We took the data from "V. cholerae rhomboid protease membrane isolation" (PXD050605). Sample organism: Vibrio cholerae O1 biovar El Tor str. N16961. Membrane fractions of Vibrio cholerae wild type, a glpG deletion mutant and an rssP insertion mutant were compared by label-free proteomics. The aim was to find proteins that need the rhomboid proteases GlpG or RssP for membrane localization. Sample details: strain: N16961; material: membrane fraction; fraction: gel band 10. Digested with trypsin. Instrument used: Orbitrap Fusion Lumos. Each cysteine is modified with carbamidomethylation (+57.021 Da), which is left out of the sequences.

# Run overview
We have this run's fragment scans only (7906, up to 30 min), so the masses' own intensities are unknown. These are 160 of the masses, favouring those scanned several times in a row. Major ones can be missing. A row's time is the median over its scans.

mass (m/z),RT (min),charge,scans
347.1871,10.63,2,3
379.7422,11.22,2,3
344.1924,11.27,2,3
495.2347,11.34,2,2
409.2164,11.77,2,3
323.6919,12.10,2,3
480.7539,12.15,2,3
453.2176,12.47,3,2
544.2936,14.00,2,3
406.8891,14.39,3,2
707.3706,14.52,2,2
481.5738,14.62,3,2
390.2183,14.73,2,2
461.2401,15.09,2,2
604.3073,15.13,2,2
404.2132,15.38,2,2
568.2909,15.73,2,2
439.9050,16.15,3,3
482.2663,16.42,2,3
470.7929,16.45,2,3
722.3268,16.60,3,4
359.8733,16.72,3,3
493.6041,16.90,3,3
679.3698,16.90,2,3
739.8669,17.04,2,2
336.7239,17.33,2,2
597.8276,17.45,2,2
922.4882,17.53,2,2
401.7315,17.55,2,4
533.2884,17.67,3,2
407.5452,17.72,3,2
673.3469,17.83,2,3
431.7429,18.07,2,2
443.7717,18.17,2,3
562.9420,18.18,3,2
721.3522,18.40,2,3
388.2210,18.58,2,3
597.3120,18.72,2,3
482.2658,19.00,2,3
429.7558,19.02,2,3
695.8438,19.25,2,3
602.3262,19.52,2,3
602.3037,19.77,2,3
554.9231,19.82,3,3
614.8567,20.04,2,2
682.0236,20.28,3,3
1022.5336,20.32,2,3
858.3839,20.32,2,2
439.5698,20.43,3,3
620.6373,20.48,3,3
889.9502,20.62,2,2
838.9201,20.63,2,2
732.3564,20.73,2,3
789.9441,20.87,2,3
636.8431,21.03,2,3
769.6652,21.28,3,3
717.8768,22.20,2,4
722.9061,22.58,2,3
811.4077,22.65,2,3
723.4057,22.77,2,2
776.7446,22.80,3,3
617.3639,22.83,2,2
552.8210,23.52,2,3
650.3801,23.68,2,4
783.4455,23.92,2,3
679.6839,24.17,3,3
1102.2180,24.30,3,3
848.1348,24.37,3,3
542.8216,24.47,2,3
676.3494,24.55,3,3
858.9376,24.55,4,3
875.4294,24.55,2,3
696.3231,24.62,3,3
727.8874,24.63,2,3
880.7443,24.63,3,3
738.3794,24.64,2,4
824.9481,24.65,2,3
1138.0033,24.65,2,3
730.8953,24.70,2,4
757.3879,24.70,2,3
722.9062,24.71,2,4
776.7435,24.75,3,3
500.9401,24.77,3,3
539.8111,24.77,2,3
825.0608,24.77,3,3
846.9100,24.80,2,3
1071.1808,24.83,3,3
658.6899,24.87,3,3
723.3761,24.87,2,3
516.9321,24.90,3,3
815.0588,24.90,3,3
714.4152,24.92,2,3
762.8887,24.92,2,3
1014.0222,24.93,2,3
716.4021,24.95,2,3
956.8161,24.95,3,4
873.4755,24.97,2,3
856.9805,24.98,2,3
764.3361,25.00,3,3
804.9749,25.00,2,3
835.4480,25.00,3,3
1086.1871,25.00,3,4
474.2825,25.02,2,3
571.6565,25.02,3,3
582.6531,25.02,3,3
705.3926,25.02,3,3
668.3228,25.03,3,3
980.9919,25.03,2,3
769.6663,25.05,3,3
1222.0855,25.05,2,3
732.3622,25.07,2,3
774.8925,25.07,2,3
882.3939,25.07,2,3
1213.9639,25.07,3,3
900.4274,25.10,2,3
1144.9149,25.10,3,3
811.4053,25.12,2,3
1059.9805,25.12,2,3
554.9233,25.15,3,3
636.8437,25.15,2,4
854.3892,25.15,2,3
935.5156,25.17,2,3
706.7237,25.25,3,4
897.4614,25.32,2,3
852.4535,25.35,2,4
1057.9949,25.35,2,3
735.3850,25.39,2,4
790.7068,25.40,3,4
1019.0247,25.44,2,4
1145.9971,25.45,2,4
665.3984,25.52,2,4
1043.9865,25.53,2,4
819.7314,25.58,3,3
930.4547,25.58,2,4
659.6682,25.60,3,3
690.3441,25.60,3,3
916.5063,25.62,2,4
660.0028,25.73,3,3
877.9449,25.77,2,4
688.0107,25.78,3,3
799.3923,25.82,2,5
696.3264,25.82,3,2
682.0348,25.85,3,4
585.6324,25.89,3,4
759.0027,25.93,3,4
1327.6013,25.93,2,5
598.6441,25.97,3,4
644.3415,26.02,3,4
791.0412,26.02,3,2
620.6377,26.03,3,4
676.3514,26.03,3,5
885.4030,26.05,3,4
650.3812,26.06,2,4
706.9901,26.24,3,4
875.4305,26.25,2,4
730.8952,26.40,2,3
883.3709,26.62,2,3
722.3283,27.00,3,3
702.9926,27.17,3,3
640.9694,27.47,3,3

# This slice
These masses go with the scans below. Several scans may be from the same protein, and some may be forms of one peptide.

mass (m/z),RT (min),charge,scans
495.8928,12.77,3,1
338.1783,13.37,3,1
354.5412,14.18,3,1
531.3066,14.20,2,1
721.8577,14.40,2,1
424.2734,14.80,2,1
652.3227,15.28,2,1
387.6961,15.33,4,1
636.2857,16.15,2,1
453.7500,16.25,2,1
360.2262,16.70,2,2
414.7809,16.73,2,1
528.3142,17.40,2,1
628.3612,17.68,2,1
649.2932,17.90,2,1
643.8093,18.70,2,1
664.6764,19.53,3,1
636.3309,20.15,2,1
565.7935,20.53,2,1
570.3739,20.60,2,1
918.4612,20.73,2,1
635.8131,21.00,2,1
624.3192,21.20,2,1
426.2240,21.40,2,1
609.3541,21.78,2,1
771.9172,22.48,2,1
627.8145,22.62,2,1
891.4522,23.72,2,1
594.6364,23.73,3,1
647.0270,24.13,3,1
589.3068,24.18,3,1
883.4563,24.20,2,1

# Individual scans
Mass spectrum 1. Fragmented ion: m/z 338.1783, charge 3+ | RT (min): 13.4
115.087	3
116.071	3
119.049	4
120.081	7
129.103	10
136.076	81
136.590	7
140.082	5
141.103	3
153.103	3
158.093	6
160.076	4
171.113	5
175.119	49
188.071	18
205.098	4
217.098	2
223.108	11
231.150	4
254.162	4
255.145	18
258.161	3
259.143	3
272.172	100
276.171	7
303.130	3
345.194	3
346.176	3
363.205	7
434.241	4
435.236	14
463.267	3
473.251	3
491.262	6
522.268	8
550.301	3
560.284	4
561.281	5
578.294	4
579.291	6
Sequences that fit: {"FGKTM(+15.99)VSAR": 0.80}
Interpreted peaks: 175.119 (y1) | 579.291 (y5) | 205.098 (b2) | 434.241 (b4) | 158.093 (y1-NH3) | 561.281 (y5-H2O) | 120.081 (imm F)

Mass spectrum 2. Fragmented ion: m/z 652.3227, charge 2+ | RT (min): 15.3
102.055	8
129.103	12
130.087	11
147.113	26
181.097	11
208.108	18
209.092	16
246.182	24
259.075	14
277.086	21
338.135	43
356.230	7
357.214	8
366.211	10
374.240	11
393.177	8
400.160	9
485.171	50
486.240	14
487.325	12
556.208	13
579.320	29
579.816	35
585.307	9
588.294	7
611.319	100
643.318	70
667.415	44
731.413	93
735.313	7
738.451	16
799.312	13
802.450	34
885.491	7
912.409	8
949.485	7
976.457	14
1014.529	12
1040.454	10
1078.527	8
Sequences that fit: {"QPEM(+15.99)APM(+15.99)LQVK": 0.99}
Interpreted peaks: 147.113 (y1) | 246.182 (y2) | 374.240 (y3) | 487.325 (y4) | 731.413 (y6) | 366.211 (y6²⁺) | 802.450 (y7) | 949.485 (y8) | 1078.527 (y9) | 588.294 (y10²⁺) | 129.103 (y1-H2O) | 130.087 (y1-NH3) | 356.230 (y3-H2O) | 357.214 (y3-NH3) | 667.415 (y6-CH4SO) | 738.451 (y7-CH4SO) | 885.491 (y8-CH4SO) | 1014.529 (y9-CH4SO) | 208.108 (b2-H2O) | 209.092 (b2-NH3) | 338.135 (b3-NH3) | 485.171 (b4-NH3) | 556.208 (b5-NH3) | 799.312 (b7-H2O) | 1040.454 (b9-H2O) | 643.318 (prec-H2O²⁺) | 259.075 (int EM(+15.99)-H2O) | 277.086 (int EM(+15.99)) | 486.240 (int PM(+15.99)LQ) | 585.307 (int PM(+15.99)LQV) | 102.055 (imm E)

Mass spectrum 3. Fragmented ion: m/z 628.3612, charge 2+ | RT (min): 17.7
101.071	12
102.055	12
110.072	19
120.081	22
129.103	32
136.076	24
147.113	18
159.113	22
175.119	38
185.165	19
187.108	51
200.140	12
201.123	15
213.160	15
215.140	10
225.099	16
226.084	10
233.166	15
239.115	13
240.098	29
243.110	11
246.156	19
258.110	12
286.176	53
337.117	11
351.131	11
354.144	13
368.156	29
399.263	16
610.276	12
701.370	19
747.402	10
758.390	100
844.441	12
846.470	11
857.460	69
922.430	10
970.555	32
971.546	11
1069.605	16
Sequences that fit: {"SVVIVGGNGQLGR": 0.99}
Interpreted peaks: 175.119 (y1) | 701.370 (y7) | 758.390 (y8) | 857.460 (y9) | 1069.605 (y11) | 187.108 (b2) | 286.176 (b3) | 399.263 (b4) | 159.113 (a2) | 185.165 (int VI-CO) | 213.160 (int VI) | 101.071 (imm Q)

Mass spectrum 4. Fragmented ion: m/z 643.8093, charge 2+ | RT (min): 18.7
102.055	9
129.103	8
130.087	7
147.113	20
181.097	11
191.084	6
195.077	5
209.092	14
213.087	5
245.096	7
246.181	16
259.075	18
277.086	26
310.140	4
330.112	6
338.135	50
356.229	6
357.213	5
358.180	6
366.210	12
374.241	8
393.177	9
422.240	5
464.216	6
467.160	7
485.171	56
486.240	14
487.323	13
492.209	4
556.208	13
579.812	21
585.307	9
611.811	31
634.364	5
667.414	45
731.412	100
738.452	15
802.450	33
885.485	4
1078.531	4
Against scan 2, this peptide measures about 17.03 Da lighter. The peaks in common include that scan's y1, y2, y3, y4, y6, y6²⁺, y7 and y9.
Sequences that fit: {"(-17.03)-QPEM(+15.99)APM(+15.99)LQVK": 0.99}
Interpreted peaks: 147.113 (y1) | 246.181 (y2) | 374.241 (y3) | 487.323 (y4) | 634.364 (y5) | 731.412 (y6) | 366.210 (y6²⁺) | 802.450 (y7) | 1078.531 (y9) | 209.092 (b2) | 338.135 (b3) | 485.171 (b4) | 556.208 (b5) | 129.103 (y1-H2O) | 130.087 (y1-NH3) | 356.229 (y3-H2O) | 357.213 (y3-NH3) | 667.414 (y6-CH4SO) | 738.452 (y7-CH4SO) | 885.485 (y8-CH4SO) | 191.084 (b2-H2O) | 467.160 (b4-H2O) | 492.209 (b5-CH4SO) | 181.097 (a2) | 310.140 (a3) | 611.811 (prec-CH4SO²⁺) | 245.096 (int PM(+15.99)) | 259.075 (int EM(+15.99)-H2O) | 277.086 (int EM(+15.99)) | 358.180 (int PM(+15.99)L) | 486.240 (int PM(+15.99)LQ) | 585.307 (int PM(+15.99)LQV) | 102.055 (imm E)

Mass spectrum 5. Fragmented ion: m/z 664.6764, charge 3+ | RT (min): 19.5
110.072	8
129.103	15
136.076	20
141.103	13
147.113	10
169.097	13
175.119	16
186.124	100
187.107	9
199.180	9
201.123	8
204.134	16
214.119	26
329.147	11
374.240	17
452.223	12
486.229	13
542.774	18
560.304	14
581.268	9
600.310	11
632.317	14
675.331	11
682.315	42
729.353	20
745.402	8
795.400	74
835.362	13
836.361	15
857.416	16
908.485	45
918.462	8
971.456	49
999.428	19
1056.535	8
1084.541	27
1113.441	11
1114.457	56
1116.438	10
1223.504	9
Sequences that fit: {"RVQDTEQNLIITEYNR": 0.99}
Interpreted peaks: 175.119 (y1) | 452.223 (y3) | 581.268 (y4) | 682.315 (y5) | 795.400 (y6) | 908.485 (y7) | 918.462 (y15²⁺) | 600.310 (b5) | 729.353 (b6) | 857.416 (b7) | 971.456 (b8) | 486.229 (b8²⁺) | 1084.541 (b9) | 542.774 (b9²⁺) | 136.076 (imm Y)

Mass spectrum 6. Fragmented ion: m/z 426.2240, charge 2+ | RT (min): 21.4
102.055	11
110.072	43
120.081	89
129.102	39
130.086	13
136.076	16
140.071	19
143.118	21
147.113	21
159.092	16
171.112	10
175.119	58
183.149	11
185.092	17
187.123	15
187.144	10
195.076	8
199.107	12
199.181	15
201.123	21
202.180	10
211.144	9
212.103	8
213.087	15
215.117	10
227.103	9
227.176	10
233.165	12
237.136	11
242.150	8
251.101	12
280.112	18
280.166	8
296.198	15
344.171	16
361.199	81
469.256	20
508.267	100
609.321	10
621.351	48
Sequences that fit: no reliable match

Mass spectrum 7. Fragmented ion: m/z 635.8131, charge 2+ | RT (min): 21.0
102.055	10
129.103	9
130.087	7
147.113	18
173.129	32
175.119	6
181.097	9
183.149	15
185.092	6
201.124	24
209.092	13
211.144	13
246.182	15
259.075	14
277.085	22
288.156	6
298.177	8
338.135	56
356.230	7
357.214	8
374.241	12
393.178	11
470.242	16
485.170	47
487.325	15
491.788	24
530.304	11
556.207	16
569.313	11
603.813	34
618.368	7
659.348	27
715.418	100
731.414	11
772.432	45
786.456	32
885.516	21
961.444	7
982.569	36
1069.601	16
Relative to scan 4, the neutral mass is about 15.99 Da lighter. Recurring here: that scan's b2, b3, b4, b5, y1, y2, y3 and y4. Shifted by that mass: scan 4's y5 to 618.368, y6 to 715.418, y7 to 786.456.
Sequences that fit: {"(-17.03)-QPEM(+15.99)APMLQVK": 0.99}
Interpreted peaks: 147.113 (y1) | 246.182 (y2) | 374.241 (y3) | 487.325 (y4) | 618.368 (y5) | 715.418 (y6) | 786.456 (y7) | 209.092 (b2) | 338.135 (b3) | 485.170 (b4) | 556.207 (b5) | 129.103 (y1-H2O) | 130.087 (y1-NH3) | 356.230 (y3-H2O) | 357.214 (y3-NH3) | 961.444 (b9-CH4SO) | 181.097 (a2) | 603.813 (prec-CH4SO²⁺) | 259.075 (int EM(+15.99)-H2O) | 277.085 (int EM(+15.99)) | 470.242 (int PMLQ) | 569.313 (int PMLQV) | 102.055 (imm E)

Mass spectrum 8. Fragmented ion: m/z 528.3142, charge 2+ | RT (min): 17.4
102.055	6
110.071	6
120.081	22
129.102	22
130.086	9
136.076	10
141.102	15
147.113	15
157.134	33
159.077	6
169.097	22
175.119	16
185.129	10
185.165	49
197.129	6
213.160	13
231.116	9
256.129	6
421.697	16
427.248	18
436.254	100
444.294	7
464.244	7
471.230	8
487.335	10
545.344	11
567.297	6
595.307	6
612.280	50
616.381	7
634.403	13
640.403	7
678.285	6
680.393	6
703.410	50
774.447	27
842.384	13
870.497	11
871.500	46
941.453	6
Sequences that fit: {"AIPASATGLVR": 0.99}
Interpreted peaks: 175.119 (y1) | 444.294 (y4) | 545.344 (y5) | 616.381 (y6) | 703.410 (y7) | 774.447 (y8) | 871.500 (y9) | 436.254 (y9²⁺) | 185.129 (b2) | 427.248 (y9-H2O²⁺) | 157.134 (a2) | 141.102 (int PA-CO) | 159.077 (int AS) | 169.097 (int PA) | 185.165 (int LV-CO) | 213.160 (int LV) | 256.129 (int PAS)

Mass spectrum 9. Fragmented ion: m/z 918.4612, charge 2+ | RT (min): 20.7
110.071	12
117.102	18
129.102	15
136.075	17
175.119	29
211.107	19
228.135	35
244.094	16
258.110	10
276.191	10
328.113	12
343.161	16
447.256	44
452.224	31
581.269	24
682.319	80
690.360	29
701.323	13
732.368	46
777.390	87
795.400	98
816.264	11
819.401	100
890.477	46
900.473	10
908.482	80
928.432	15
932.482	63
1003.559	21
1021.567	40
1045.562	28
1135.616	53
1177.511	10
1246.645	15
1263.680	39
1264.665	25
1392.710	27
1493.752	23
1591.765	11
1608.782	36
Compared with scan 5, this peptide measures about 156.10 Da lighter. The peaks in common include scan 5's y1, y3, y4, y5, y6 and y7. Moved by the same mass: that scan's b9 to 928.432 (b8 here).
Sequences that fit: {"VQDTEQNLIITEYNR": 0.99}
Interpreted peaks: 175.119 (y1) | 452.224 (y3) | 581.269 (y4) | 682.319 (y5) | 795.400 (y6) | 908.482 (y7) | 1021.567 (y8) | 1135.616 (y9) | 1263.680 (y10) | 1392.710 (y11) | 1493.752 (y12) | 1608.782 (y13) | 228.135 (b2) | 343.161 (b3) | 928.432 (b8) | 777.390 (y6-H2O) | 890.477 (y7-H2O) | 1003.559 (y8-H2O) | 1246.645 (y10-NH3) | 1591.765 (y13-NH3) | 211.107 (b2-NH3) | 244.094 (int QD) | 258.110 (int EQ) | 136.075 (imm Y)

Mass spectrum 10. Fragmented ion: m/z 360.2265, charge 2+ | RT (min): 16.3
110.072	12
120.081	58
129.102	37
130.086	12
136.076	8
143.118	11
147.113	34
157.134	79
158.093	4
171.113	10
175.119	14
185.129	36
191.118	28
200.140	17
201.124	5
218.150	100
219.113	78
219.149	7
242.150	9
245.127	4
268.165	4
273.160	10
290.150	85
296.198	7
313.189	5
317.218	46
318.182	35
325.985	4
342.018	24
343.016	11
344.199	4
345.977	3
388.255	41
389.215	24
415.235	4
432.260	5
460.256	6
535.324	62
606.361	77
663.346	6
Sequences that fit: {"IAFAVAK": 0.99}
Interpreted peaks: 147.113 (y1) | 218.150 (y2) | 317.218 (y3) | 388.255 (y4) | 535.324 (y5) | 268.165 (y5²⁺) | 606.361 (y6) | 185.129 (b2) | 129.102 (y1-H2O) | 130.086 (y1-NH3) | 200.140 (y2-H2O) | 201.124 (y2-NH3) | 157.134 (a2) | 143.118 (int AV-CO) | 171.113 (int AV) | 191.118 (int AF-CO) | 219.113 (int AF) | 242.150 (int AVA) | 290.150 (int AFA) | 318.182 (int FAV) | 120.081 (imm F)

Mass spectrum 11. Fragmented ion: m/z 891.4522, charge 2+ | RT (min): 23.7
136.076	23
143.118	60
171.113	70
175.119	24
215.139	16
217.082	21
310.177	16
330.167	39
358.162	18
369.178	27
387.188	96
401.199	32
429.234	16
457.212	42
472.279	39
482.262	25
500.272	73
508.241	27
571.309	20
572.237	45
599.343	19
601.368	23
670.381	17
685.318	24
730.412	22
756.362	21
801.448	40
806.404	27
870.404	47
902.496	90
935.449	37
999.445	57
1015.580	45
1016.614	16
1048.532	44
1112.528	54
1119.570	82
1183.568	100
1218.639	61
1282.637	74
Sequences that fit: {"AVTDIVALENALDM(+15.99)YK": 0.99}
Interpreted peaks: 310.177 (y2) | 457.212 (y3) | 572.237 (y4) | 685.318 (y5) | 756.362 (y6) | 870.404 (y7) | 999.445 (y8) | 1112.528 (y9) | 1183.568 (y10) | 1282.637 (y11) | 806.404 (y14²⁺) | 171.113 (b2) | 387.188 (b4) | 500.272 (b5) | 599.343 (b6) | 670.381 (b7) | 508.241 (y4-CH4SO) | 935.449 (y8-CH4SO) | 1048.532 (y9-CH4SO) | 1119.570 (y10-CH4SO) | 1218.639 (y11-CH4SO) | 369.178 (b4-H2O) | 482.262 (b5-H2O) | 143.118 (a2) | 472.279 (a5) | 217.082 (int TD) | 330.167 (int TDI) | 429.234 (int VTDI) | 136.076 (imm Y)

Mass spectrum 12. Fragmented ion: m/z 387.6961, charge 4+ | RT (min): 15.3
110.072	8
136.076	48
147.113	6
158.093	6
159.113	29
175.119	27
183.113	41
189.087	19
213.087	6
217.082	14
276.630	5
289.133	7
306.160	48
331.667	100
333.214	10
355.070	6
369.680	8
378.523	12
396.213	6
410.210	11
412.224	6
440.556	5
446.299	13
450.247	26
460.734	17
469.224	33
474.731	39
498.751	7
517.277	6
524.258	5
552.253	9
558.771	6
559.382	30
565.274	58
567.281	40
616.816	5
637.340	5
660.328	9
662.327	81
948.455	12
Sequences that fit: {"EVSVHREEIYMR": 0.99}
Interpreted peaks: 175.119 (y1) | 306.160 (y2) | 469.224 (y3) | 498.751 (y7²⁺) | 567.281 (y8²⁺) | 378.523 (y8³⁺) | 616.816 (y9²⁺) | 660.328 (y10²⁺) | 440.556 (y10³⁺) | 158.093 (y1-NH3) | 289.133 (y2-NH3) | 558.771 (y8-NH3²⁺) | 410.210 (b7-H2O²⁺) | 948.455 (b8-H2O) | 474.731 (b8-H2O²⁺) | 552.253 (int HREE) | 110.072 (imm H) | 136.076 (imm Y)

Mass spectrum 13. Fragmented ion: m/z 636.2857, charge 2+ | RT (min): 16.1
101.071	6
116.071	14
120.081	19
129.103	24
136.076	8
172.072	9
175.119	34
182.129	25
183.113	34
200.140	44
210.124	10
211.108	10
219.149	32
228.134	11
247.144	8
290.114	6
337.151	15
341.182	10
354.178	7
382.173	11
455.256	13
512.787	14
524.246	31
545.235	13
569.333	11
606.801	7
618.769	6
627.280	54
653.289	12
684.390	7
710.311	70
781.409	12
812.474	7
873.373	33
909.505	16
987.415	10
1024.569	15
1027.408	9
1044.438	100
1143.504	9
Sequences that fit: {"QVGNYGESFDR": 0.99}
Interpreted peaks: 175.119 (y1) | 524.246 (y4) | 653.289 (y5) | 710.311 (y6) | 873.373 (y7) | 987.415 (y8) | 1044.438 (y9) | 1143.504 (y10) | 228.134 (b2) | 1027.408 (y9-NH3) | 210.124 (b2-H2O) | 211.108 (b2-NH3) | 382.173 (b4-NH3) | 545.235 (b5-NH3) | 101.071 (a1) | 200.140 (a2) | 627.280 (prec-H2O²⁺) | 172.072 (int GN) | 120.081 (imm F) | 136.076 (imm Y)

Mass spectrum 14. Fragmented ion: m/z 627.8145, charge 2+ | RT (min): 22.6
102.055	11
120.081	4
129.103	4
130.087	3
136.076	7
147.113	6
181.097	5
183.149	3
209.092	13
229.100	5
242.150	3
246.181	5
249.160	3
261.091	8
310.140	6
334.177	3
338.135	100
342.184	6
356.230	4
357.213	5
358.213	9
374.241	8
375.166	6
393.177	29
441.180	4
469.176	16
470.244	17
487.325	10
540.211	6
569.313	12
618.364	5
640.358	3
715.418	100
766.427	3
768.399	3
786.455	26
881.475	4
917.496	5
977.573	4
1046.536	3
Against scan 7, this peptide measures about 16.00 Da lighter. Shared peaks include that scan's b3, y1, y2, y3, y4, y5, y6 and y7. Shifted by that mass: that scan's b4 to 469.176, b5 to 540.211.
Sequences that fit: {"(-17.03)-QPEMAPMLQVK": 0.99}
Interpreted peaks: 147.113 (y1) | 246.181 (y2) | 374.241 (y3) | 487.325 (y4) | 618.364 (y5) | 715.418 (y6) | 358.213 (y6²⁺) | 786.455 (y7) | 917.496 (y8) | 1046.536 (y9) | 209.092 (b2) | 338.135 (b3) | 469.176 (b4) | 540.211 (b5) | 129.103 (y1-H2O) | 130.087 (y1-NH3) | 356.230 (y3-H2O) | 357.213 (y3-NH3) | 181.097 (a2) | 310.140 (a3) | 441.180 (a4) | 229.100 (int PM) | 242.150 (int LQ) | 261.091 (int EM) | 342.184 (int PML) | 470.244 (int PMLQ) | 569.313 (int PMLQV) | 102.055 (imm E)

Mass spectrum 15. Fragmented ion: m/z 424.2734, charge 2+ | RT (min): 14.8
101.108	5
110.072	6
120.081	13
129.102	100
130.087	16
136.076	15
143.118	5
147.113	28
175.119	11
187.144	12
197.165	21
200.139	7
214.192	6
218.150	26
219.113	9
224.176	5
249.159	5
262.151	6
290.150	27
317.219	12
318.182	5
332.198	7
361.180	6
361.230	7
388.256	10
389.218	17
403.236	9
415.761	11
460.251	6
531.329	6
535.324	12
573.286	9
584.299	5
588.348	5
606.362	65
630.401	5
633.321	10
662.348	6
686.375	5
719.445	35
Relative to scan 10, this peptide measures about 128.09 Da heavier. Shared peaks include scan 10's y1, y2, y3, y4, y5 and y6.
Sequences that fit: {"KIAFAVAK": 0.99}
Interpreted peaks: 147.113 (y1) | 218.150 (y2) | 317.219 (y3) | 388.256 (y4) | 535.324 (y5) | 606.362 (y6) | 719.445 (y7) | 531.329 (b5) | 630.401 (b6) | 129.102 (y1-H2O) | 130.087 (y1-NH3) | 200.139 (y2-H2O) | 224.176 (b2-H2O) | 101.108 (a1) | 214.192 (a2) | 415.761 (prec-NH3²⁺) | 219.113 (int AF) | 290.150 (int AFA) | 318.182 (int FAV) | 332.198 (int IAF) | 389.218 (int AFAV) | 403.236 (int IAFA) | 120.081 (imm F)

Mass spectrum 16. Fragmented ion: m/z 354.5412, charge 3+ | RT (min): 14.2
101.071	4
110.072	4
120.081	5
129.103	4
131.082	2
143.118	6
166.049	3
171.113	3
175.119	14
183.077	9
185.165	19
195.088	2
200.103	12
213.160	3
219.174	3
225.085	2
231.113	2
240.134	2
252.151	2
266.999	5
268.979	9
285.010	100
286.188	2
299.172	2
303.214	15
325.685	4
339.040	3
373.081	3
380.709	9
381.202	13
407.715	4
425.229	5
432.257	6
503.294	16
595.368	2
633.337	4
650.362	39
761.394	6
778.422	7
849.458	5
Sequences that fit: {"LVAQFAEKR": 0.99}
Interpreted peaks: 175.119 (y1) | 303.214 (y2) | 432.257 (y3) | 503.294 (y4) | 252.151 (y4²⁺) | 650.362 (y5) | 325.685 (y5²⁺) | 778.422 (y6) | 849.458 (y7) | 425.229 (y7²⁺) | 213.160 (b2) | 286.188 (y2-NH3) | 633.337 (y5-NH3) | 761.394 (y6-NH3) | 380.709 (y6-H2O²⁺) | 381.202 (y6-NH3²⁺) | 185.165 (a2) | 143.118 (int VA-CO) | 171.113 (int VA) | 200.103 (int AQ) | 299.172 (int VAQ) | 101.071 (imm Q) | 120.081 (imm F)

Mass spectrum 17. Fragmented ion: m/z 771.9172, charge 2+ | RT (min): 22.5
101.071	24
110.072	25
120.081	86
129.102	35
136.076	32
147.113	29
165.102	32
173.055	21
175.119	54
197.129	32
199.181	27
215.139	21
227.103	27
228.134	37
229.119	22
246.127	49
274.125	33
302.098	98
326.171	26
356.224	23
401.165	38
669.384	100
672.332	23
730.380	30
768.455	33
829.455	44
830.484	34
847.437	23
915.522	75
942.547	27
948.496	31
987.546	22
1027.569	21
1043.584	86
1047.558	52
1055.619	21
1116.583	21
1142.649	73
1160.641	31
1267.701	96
Sequences that fit: {"FQPDLLVQVAQER": 0.99}
Interpreted peaks: 175.119 (y1) | 730.380 (y6) | 829.455 (y7) | 942.547 (y8) | 1055.619 (y9) | 1267.701 (y11) | 326.171 (int PDL) | 101.071 (imm Q) | 120.081 (imm F)

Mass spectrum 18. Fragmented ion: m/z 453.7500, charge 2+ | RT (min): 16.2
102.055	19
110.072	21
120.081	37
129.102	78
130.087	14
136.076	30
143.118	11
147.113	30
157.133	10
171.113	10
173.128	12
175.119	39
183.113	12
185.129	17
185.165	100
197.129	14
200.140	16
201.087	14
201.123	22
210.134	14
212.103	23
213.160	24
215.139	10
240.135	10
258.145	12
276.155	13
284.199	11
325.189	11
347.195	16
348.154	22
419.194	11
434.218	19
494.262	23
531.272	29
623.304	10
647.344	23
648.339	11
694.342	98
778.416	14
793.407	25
Compared with scan 16, the neutral mass is about 155.12 Da lighter. The peaks in common include scan 16's b2. Moved by the same mass: scan 16's y6 to 623.304 (y5 here), y7 to 694.342 (y6 here).
Sequences that fit: {"LVAQ(+0.98)FAEK": 0.99}
Interpreted peaks: 147.113 (y1) | 276.155 (y2) | 347.195 (y3) | 494.262 (y4) | 623.304 (y5) | 694.342 (y6) | 793.407 (y7) | 213.160 (b2) | 284.199 (b3) | 129.102 (y1-H2O) | 130.087 (y1-NH3) | 258.145 (y2-H2O) | 185.165 (a2) | 143.118 (int VA-CO) | 171.113 (int VA) | 201.087 (int AQ(+0.98)) | 348.154 (int AQ(+0.98)F) | 419.194 (int AQ(+0.98)FA) | 102.055 (imm E) | 120.081 (imm F)

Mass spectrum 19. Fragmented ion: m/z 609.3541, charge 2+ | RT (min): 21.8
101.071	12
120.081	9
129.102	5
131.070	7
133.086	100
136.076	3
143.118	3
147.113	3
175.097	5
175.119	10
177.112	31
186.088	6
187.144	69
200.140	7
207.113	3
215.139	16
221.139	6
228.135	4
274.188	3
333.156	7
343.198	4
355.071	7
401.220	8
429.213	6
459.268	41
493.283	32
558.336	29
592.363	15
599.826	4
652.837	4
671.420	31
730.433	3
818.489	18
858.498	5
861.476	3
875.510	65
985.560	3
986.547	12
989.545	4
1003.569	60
Sequences that fit: {"TIQGFLVGQVR": 0.99}
Interpreted peaks: 175.119 (y1) | 274.188 (y2) | 459.268 (y4) | 558.336 (y5) | 671.420 (y6) | 818.489 (y7) | 875.510 (y8) | 1003.569 (y9) | 215.139 (b2) | 343.198 (b3) | 986.547 (y9-NH3) | 187.144 (a2) | 186.088 (int QG) | 200.140 (int QV-CO) | 228.135 (int QV) | 333.156 (int QGF) | 101.071 (imm Q) | 120.081 (imm F)

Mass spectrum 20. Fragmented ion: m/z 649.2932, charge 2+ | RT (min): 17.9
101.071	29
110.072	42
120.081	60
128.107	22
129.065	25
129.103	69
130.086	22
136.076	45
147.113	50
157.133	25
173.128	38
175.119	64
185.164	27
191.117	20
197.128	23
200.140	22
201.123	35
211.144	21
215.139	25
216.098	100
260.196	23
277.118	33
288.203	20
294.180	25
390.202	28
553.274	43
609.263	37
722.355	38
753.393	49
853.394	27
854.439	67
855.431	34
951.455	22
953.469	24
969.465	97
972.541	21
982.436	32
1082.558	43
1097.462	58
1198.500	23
Sequences that fit: {"VTDEMLMESSR": 0.99}
Interpreted peaks: 175.119 (y1) | 609.263 (y5) | 722.355 (y6) | 853.394 (y7) | 982.436 (y8) | 1097.462 (y9) | 1198.500 (y10) | 201.123 (b2) | 173.128 (a2)

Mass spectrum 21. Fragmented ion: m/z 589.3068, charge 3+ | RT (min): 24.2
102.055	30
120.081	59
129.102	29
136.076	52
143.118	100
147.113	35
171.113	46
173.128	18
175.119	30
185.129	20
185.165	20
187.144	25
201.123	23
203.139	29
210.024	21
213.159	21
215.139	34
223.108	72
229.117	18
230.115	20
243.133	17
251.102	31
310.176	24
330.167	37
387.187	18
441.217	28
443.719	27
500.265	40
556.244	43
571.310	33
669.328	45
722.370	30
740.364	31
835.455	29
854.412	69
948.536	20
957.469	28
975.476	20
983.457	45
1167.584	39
Compared with scan 11, this peptide measures about 15.99 Da lighter. Shared peaks include scan 11's b2, b4 and y2. Moved by the same mass: scan 11's y3 to 441.217, y4 to 556.244, y5 to 669.328, y6 to 740.364, y7 to 854.412.
Sequences that fit: {"AVTDIVALENALDMYK": 0.99}
Interpreted peaks: 147.113 (y1) | 310.176 (y2) | 441.217 (y3) | 556.244 (y4) | 669.328 (y5) | 740.364 (y6) | 854.412 (y7) | 983.457 (y8) | 1167.584 (y10) | 171.113 (b2) | 387.187 (b4) | 129.102 (y1-H2O) | 143.118 (a2) | 173.128 (int VT-CO) | 185.129 (int AL) | 185.165 (int IV-CO) | 201.123 (int VT) | 213.159 (int IV) | 215.139 (int LE-CO) | 229.117 (int DI) | 243.133 (int LE) | 330.167 (int TDI) | 102.055 (imm E) | 136.076 (imm Y)

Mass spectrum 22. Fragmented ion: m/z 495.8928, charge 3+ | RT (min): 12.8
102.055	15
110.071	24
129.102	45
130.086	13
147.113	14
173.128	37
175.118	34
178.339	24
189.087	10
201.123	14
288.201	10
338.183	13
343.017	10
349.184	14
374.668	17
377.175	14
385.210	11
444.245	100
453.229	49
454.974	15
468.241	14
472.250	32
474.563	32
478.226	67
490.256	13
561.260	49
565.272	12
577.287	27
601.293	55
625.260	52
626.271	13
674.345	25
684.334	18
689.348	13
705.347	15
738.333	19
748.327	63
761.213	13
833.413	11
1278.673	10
Sequences that fit: {"RVTDEM(+15.99)LM(+15.99)ESSR": 0.99}
Interpreted peaks: 175.118 (y1) | 349.184 (y3) | 478.226 (y4) | 625.260 (y5) | 472.250 (b4) | 601.293 (b5) | 748.327 (b6) | 374.668 (b6²⁺) | 561.260 (y5-CH4SO) | 674.345 (y6-CH4SO) | 684.334 (b6-CH4SO) | 474.563 (prec-CH4SO³⁺) | 102.055 (imm E)

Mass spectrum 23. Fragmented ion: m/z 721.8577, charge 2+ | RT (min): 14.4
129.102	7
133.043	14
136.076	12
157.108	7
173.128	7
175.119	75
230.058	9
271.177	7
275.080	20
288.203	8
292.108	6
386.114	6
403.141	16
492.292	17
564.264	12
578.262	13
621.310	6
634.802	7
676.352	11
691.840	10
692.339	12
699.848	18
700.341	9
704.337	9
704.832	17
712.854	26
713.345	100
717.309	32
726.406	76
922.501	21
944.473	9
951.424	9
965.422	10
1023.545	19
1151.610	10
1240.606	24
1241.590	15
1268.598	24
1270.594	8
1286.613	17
Sequences that fit: {"CNQTGRPHGFLR": 0.99}
Interpreted peaks: 175.119 (y1) | 288.203 (y2) | 492.292 (y4) | 726.406 (y6) | 275.080 (b2) | 403.141 (b3) | 717.309 (b6) | 951.424 (b8) | 578.262 (b10²⁺) | 1268.598 (b11) | 634.802 (b11²⁺) | 157.108 (y1-H2O) | 271.177 (y2-NH3) | 922.501 (y8-NH3) | 1023.545 (y9-NH3) | 1151.610 (y10-NH3) | 386.114 (b3-NH3) | 133.043 (a1) | 1240.606 (a11) | 712.854 (prec-H2O²⁺) | 713.345 (prec-NH3²⁺)

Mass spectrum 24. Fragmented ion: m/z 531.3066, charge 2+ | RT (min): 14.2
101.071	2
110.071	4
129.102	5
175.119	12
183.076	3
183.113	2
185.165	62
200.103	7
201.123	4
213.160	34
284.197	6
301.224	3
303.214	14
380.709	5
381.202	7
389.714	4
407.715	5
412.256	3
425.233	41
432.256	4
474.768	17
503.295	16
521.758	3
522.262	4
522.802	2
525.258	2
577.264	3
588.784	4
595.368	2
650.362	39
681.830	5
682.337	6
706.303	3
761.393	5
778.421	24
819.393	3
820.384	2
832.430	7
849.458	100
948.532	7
The same neutral mass as scan 16, at another charge and at about the same time. The peaks in common include that scan's y1, y2, y3, y4, y5, y6, y7 and y7²⁺.
Sequences that fit: {"LVAQFAEKR": 0.99}
Interpreted peaks: 175.119 (y1) | 303.214 (y2) | 432.256 (y3) | 503.295 (y4) | 650.362 (y5) | 778.421 (y6) | 389.714 (y6²⁺) | 849.458 (y7) | 425.233 (y7²⁺) | 948.532 (y8) | 474.768 (y8²⁺) | 213.160 (b2) | 284.197 (b3) | 412.256 (b4) | 761.393 (y6-NH3) | 380.709 (y6-H2O²⁺) | 381.202 (y6-NH3²⁺) | 832.430 (y7-NH3) | 185.165 (a2) | 200.103 (int AQ) | 101.071 (imm Q)

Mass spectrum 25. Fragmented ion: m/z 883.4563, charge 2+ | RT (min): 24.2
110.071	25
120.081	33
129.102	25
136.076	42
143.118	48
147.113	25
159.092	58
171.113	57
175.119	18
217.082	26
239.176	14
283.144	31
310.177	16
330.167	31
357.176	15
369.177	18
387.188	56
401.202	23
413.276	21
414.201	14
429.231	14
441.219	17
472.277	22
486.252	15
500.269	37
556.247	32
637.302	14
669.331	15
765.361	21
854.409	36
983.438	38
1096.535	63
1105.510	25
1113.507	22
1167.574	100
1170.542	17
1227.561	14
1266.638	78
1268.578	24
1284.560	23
Same neutral mass as scan 21, at another charge and at about the same time. The peaks in common include that scan's y1, y2, y3, y4, y5, y7, y8 and y10.
Sequences that fit: {"AVTDIVALENALDMYK": 0.99}
Interpreted peaks: 147.113 (y1) | 310.177 (y2) | 441.219 (y3) | 556.247 (y4) | 669.331 (y5) | 854.409 (y7) | 983.438 (y8) | 1096.535 (y9) | 1167.574 (y10) | 1266.638 (y11) | 171.113 (b2) | 387.188 (b4) | 500.269 (b5) | 129.102 (y1-H2O) | 369.177 (b4-H2O) | 143.118 (a2) | 472.277 (a5) | 217.082 (int TD) | 330.167 (int TDI) | 357.176 (int LEN) | 414.201 (int NALD) | 136.076 (imm Y)

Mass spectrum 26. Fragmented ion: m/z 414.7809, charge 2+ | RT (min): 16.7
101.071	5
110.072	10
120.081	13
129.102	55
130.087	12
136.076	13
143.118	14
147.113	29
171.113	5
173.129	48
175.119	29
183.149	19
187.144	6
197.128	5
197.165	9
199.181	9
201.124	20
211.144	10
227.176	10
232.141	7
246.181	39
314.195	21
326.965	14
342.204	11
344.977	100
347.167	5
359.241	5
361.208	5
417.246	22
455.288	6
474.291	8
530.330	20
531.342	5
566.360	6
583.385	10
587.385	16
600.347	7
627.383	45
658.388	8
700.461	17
Sequences that fit: {"KILLDVK": 0.70, "KLLLDVK": 0.25}
Leucine and isoleucine cannot be told apart here.
Interpreted peaks, assuming the first: 147.113 (y1) | 246.181 (y2) | 361.208 (y3) | 474.291 (y4) | 700.461 (y6) | 583.385 (b5) | 129.102 (y1-H2O) | 130.087 (y1-NH3) | 566.360 (b5-NH3) | 342.204 (int LLD) | 455.288 (int ILLD)

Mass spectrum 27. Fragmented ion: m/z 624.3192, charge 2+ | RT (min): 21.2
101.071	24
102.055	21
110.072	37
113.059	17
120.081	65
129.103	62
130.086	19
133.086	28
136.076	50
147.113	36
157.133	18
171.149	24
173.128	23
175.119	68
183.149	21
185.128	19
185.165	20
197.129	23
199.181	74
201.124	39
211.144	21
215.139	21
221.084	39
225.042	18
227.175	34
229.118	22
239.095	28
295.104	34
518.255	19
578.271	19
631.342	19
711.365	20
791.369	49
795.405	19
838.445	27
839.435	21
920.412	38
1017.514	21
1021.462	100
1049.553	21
Sequences that fit: {"LLTECLDLDR": 0.99}
Interpreted peaks: 175.119 (y1) | 518.255 (y4) | 631.342 (y5) | 791.369 (y6) | 920.412 (y7) | 1021.462 (y8) | 227.175 (b2) | 199.181 (a2) | 102.055 (imm E)

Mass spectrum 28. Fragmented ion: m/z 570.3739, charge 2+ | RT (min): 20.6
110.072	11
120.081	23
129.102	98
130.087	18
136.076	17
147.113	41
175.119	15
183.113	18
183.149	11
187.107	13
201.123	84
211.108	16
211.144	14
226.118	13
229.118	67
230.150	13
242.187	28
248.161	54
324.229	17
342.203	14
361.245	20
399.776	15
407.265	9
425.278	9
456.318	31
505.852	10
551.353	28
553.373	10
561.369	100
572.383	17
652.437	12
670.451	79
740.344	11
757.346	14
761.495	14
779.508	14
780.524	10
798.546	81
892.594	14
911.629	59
Sequences that fit: {"EVIKVPLLTK": 0.99}
Interpreted peaks: 147.113 (y1) | 248.161 (y2) | 361.245 (y3) | 670.451 (y6) | 798.546 (y7) | 399.776 (y7²⁺) | 911.629 (y8) | 456.318 (y8²⁺) | 505.852 (y9²⁺) | 229.118 (b2) | 342.203 (b3) | 779.508 (b7) | 892.594 (b8) | 129.102 (y1-H2O) | 130.087 (y1-NH3) | 230.150 (y2-H2O) | 553.373 (y5-H2O) | 652.437 (y6-H2O) | 211.108 (b2-H2O) | 551.353 (b5-H2O) | 761.495 (b7-H2O) | 201.123 (a2) | 561.369 (prec-H2O²⁺) | 183.149 (int PL-CO) | 211.144 (int PL) | 242.187 (int IK) | 324.229 (int PLL) | 425.278 (int PLLT)

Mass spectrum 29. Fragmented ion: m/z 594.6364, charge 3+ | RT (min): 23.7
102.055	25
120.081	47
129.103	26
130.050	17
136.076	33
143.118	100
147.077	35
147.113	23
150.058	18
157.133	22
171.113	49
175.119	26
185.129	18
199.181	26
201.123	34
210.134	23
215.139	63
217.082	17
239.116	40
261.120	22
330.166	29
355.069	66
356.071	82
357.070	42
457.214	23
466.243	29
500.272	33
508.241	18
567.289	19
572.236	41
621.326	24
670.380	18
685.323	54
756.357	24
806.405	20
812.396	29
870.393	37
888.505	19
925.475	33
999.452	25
Same neutral mass as scan 11, at another charge and at about the same time. The peaks in common include scan 11's b7, y3, y4, y5, y6, y7, y8 and y14²⁺.
Sequences that fit: {"AVTDIVALENALDM(+15.99)YK": 0.99}
Interpreted peaks: 147.113 (y1) | 457.214 (y3) | 572.236 (y4) | 685.323 (y5) | 756.357 (y6) | 870.393 (y7) | 999.452 (y8) | 806.405 (y14²⁺) | 171.113 (b2) | 500.272 (b5) | 670.380 (b7) | 129.103 (y1-H2O) | 147.077 (y2-NH3²⁺) | 508.241 (y4-CH4SO) | 621.326 (y5-CH4SO) | 143.118 (a2) | 330.166 (int TDI) | 102.055 (imm E) | 136.076 (imm Y)

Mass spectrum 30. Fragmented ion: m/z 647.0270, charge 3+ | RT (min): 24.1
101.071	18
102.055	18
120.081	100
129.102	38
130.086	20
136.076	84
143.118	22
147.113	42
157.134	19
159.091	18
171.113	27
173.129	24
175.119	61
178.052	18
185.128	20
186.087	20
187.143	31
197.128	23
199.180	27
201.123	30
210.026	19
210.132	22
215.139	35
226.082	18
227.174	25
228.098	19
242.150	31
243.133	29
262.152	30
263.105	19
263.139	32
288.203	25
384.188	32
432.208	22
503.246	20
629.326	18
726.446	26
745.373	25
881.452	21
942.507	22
Sequences that fit: {"TLPLVQQLSTLELAPCR": 0.90}
Interpreted peaks: 175.119 (y1) | 432.208 (y3) | 503.246 (y4) | 745.373 (y6) | 215.139 (b2) | 197.128 (b2-H2O) | 187.143 (a2) | 101.071 (imm Q) | 102.055 (imm E)

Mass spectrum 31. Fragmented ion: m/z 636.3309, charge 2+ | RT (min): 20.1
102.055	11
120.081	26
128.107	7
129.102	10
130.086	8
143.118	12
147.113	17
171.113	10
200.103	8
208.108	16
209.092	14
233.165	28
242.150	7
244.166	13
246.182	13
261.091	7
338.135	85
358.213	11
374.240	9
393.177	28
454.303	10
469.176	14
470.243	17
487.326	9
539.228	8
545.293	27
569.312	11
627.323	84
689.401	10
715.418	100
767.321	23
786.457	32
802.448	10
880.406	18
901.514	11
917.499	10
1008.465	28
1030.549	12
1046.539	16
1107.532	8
Relative to scan 14, the neutral mass is about 17.03 Da heavier. Shared peaks include scan 14's y2, y3, y4, y6, y6²⁺, y7, y8 and y9.
Sequences that fit: {"QPEMAPMLQVK": 0.99}
Interpreted peaks: 147.113 (y1) | 246.182 (y2) | 374.240 (y3) | 487.326 (y4) | 715.418 (y6) | 358.213 (y6²⁺) | 786.457 (y7) | 917.499 (y8) | 1046.539 (y9) | 129.102 (y1-H2O) | 130.086 (y1-NH3) | 208.108 (b2-H2O) | 209.092 (b2-NH3) | 338.135 (b3-NH3) | 469.176 (b4-NH3) | 539.228 (b5-H2O) | 767.321 (b7-H2O) | 880.406 (b8-H2O) | 1008.465 (b9-H2O) | 1107.532 (b10-H2O) | 627.323 (prec-H2O²⁺) | 261.091 (int EM) | 470.243 (int PMLQ) | 569.312 (int PMLQV) | 102.055 (imm E)
Likely also present: AVAQVNSFPLPK, 2+, precursor 635.86. Ions: 171.113 (b2) | 242.150 (b3) | 244.166 (y2) | 454.303 (y4) | 802.448 (y7) | 901.514 (y8)

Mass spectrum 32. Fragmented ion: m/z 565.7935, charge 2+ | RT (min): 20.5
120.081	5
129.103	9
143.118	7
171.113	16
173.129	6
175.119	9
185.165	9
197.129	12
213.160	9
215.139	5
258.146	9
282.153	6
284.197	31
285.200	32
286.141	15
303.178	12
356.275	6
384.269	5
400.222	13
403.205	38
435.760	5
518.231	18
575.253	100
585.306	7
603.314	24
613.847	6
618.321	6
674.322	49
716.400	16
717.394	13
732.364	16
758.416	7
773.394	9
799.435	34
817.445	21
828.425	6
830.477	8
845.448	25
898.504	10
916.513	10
Sequences that fit: {"(+42.01)-SGVLNTVDQR": 0.99}
Interpreted peaks: 175.119 (y1) | 303.178 (y2) | 618.321 (y5) | 732.364 (y6) | 845.448 (y7) | 286.141 (b3) | 258.146 (a3)

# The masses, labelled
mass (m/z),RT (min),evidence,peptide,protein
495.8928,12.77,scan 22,RVTDEM(+15.99)LM(+15.99)ESSR,maeA
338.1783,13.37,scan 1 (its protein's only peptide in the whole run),FGKTM(+15.99)VSAR (uncertain),"Acetoacetate--CoA ligase (A0ABD7SHQ0), if the peptide is right (rests on one peptide)"
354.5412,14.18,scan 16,LVAQFAEKR,rpsN
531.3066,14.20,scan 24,LVAQFAEKR,rpsN
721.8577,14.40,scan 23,CNQTGRPHGFLR,rpsN
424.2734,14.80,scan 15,KIAFAVAK,maeA
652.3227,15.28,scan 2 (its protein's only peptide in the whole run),QPEM(+15.99)APM(+15.99)LQVK,atpE (rests on one peptide)
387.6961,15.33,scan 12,EVSVHREEIYMR,csrA
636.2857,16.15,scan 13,QVGNYGESFDR,"Amino acid ABC transporter, periplasmic amino acid-binding protein (Q9KS97)"
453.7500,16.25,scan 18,LVAQ(+0.98)FAEK,rpsN
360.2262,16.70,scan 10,IAFAVAK,maeA
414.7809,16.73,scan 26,KILLDVK (I or L uncertain),"KRT14 of Homo sapiens (or a close relative), a contaminant"
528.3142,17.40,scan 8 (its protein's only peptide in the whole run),AIPASATGLVR,Gamma-glutamylcyclotransferase AIG2-like domain-containing protein (Q9KPN1) (rests on one peptide)
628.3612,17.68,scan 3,SVVIVGGNGQLGR,T-protein (Q9KU33)
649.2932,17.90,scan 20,VTDEMLMESSR,maeA
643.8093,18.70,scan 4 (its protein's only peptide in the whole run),(-17.03)-QPEM(+15.99)APM(+15.99)LQVK,atpE (rests on one peptide)
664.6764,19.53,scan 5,RVQDTEQNLIITEYNR,Chemotaxis protein CheV (Q9KQJ2)
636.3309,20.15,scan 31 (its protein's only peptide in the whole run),QPEMAPMLQVK,atpE (rests on one peptide)
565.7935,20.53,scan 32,(+42.01)-SGVLNTVDQR,Chemotaxis protein CheV (Q9KQJ2)
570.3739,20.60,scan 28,EVIKVPLLTK,Chemotaxis protein CheV (Q9KQJ2)
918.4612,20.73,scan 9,VQDTEQNLIITEYNR,Chemotaxis protein CheV (Q9KQJ2)
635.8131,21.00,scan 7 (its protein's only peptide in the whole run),(-17.03)-QPEM(+15.99)APMLQVK,atpE (rests on one peptide)
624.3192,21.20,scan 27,LLTECLDLDR,NodB homology domain-containing protein (Q9KVA7)
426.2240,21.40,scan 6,unknown,-
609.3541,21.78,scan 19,TIQGFLVGQVR,Chemotaxis protein CheV (Q9KQJ2)
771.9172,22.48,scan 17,FQPDLLVQVAQER,Chemotaxis protein CheV (Q9KQJ2)
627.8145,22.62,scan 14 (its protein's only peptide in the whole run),(-17.03)-QPEMAPMLQVK,atpE (rests on one peptide)
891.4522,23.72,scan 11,AVTDIVALENALDM(+15.99)YK,epsG
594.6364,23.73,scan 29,AVTDIVALENALDM(+15.99)YK,epsG
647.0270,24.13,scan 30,TLPLVQQLSTLELAPCR,Glyceraldehyde 3-phosphate dehydrogenase (Q9KLA3)
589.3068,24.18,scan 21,AVTDIVALENALDMYK,epsG
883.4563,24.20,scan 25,AVTDIVALENALDMYK,epsG

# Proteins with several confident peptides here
- Scans 5, 9, 17, 19, 28 and 32: 6 peptides of Chemotaxis protein CheV (VC_2006, Q9KQJ2). These scans cover residues 2-11, 42-51, 85-111 and 296-308 of its 314 residues.
- Scans 10, 15, 20 and 22: 4 peptides of NAD-dependent malic enzyme (maeA, Q9KSR8). These scans cover residues 478-489 and 518-525 of its 562 residues.
- Scans 16, 18, 23 and 24: 3 peptides of Small ribosomal subunit protein uS14 (rpsN, Q9KNZ7). These scans cover residues 16-24 and 64-75 of its 101 residues.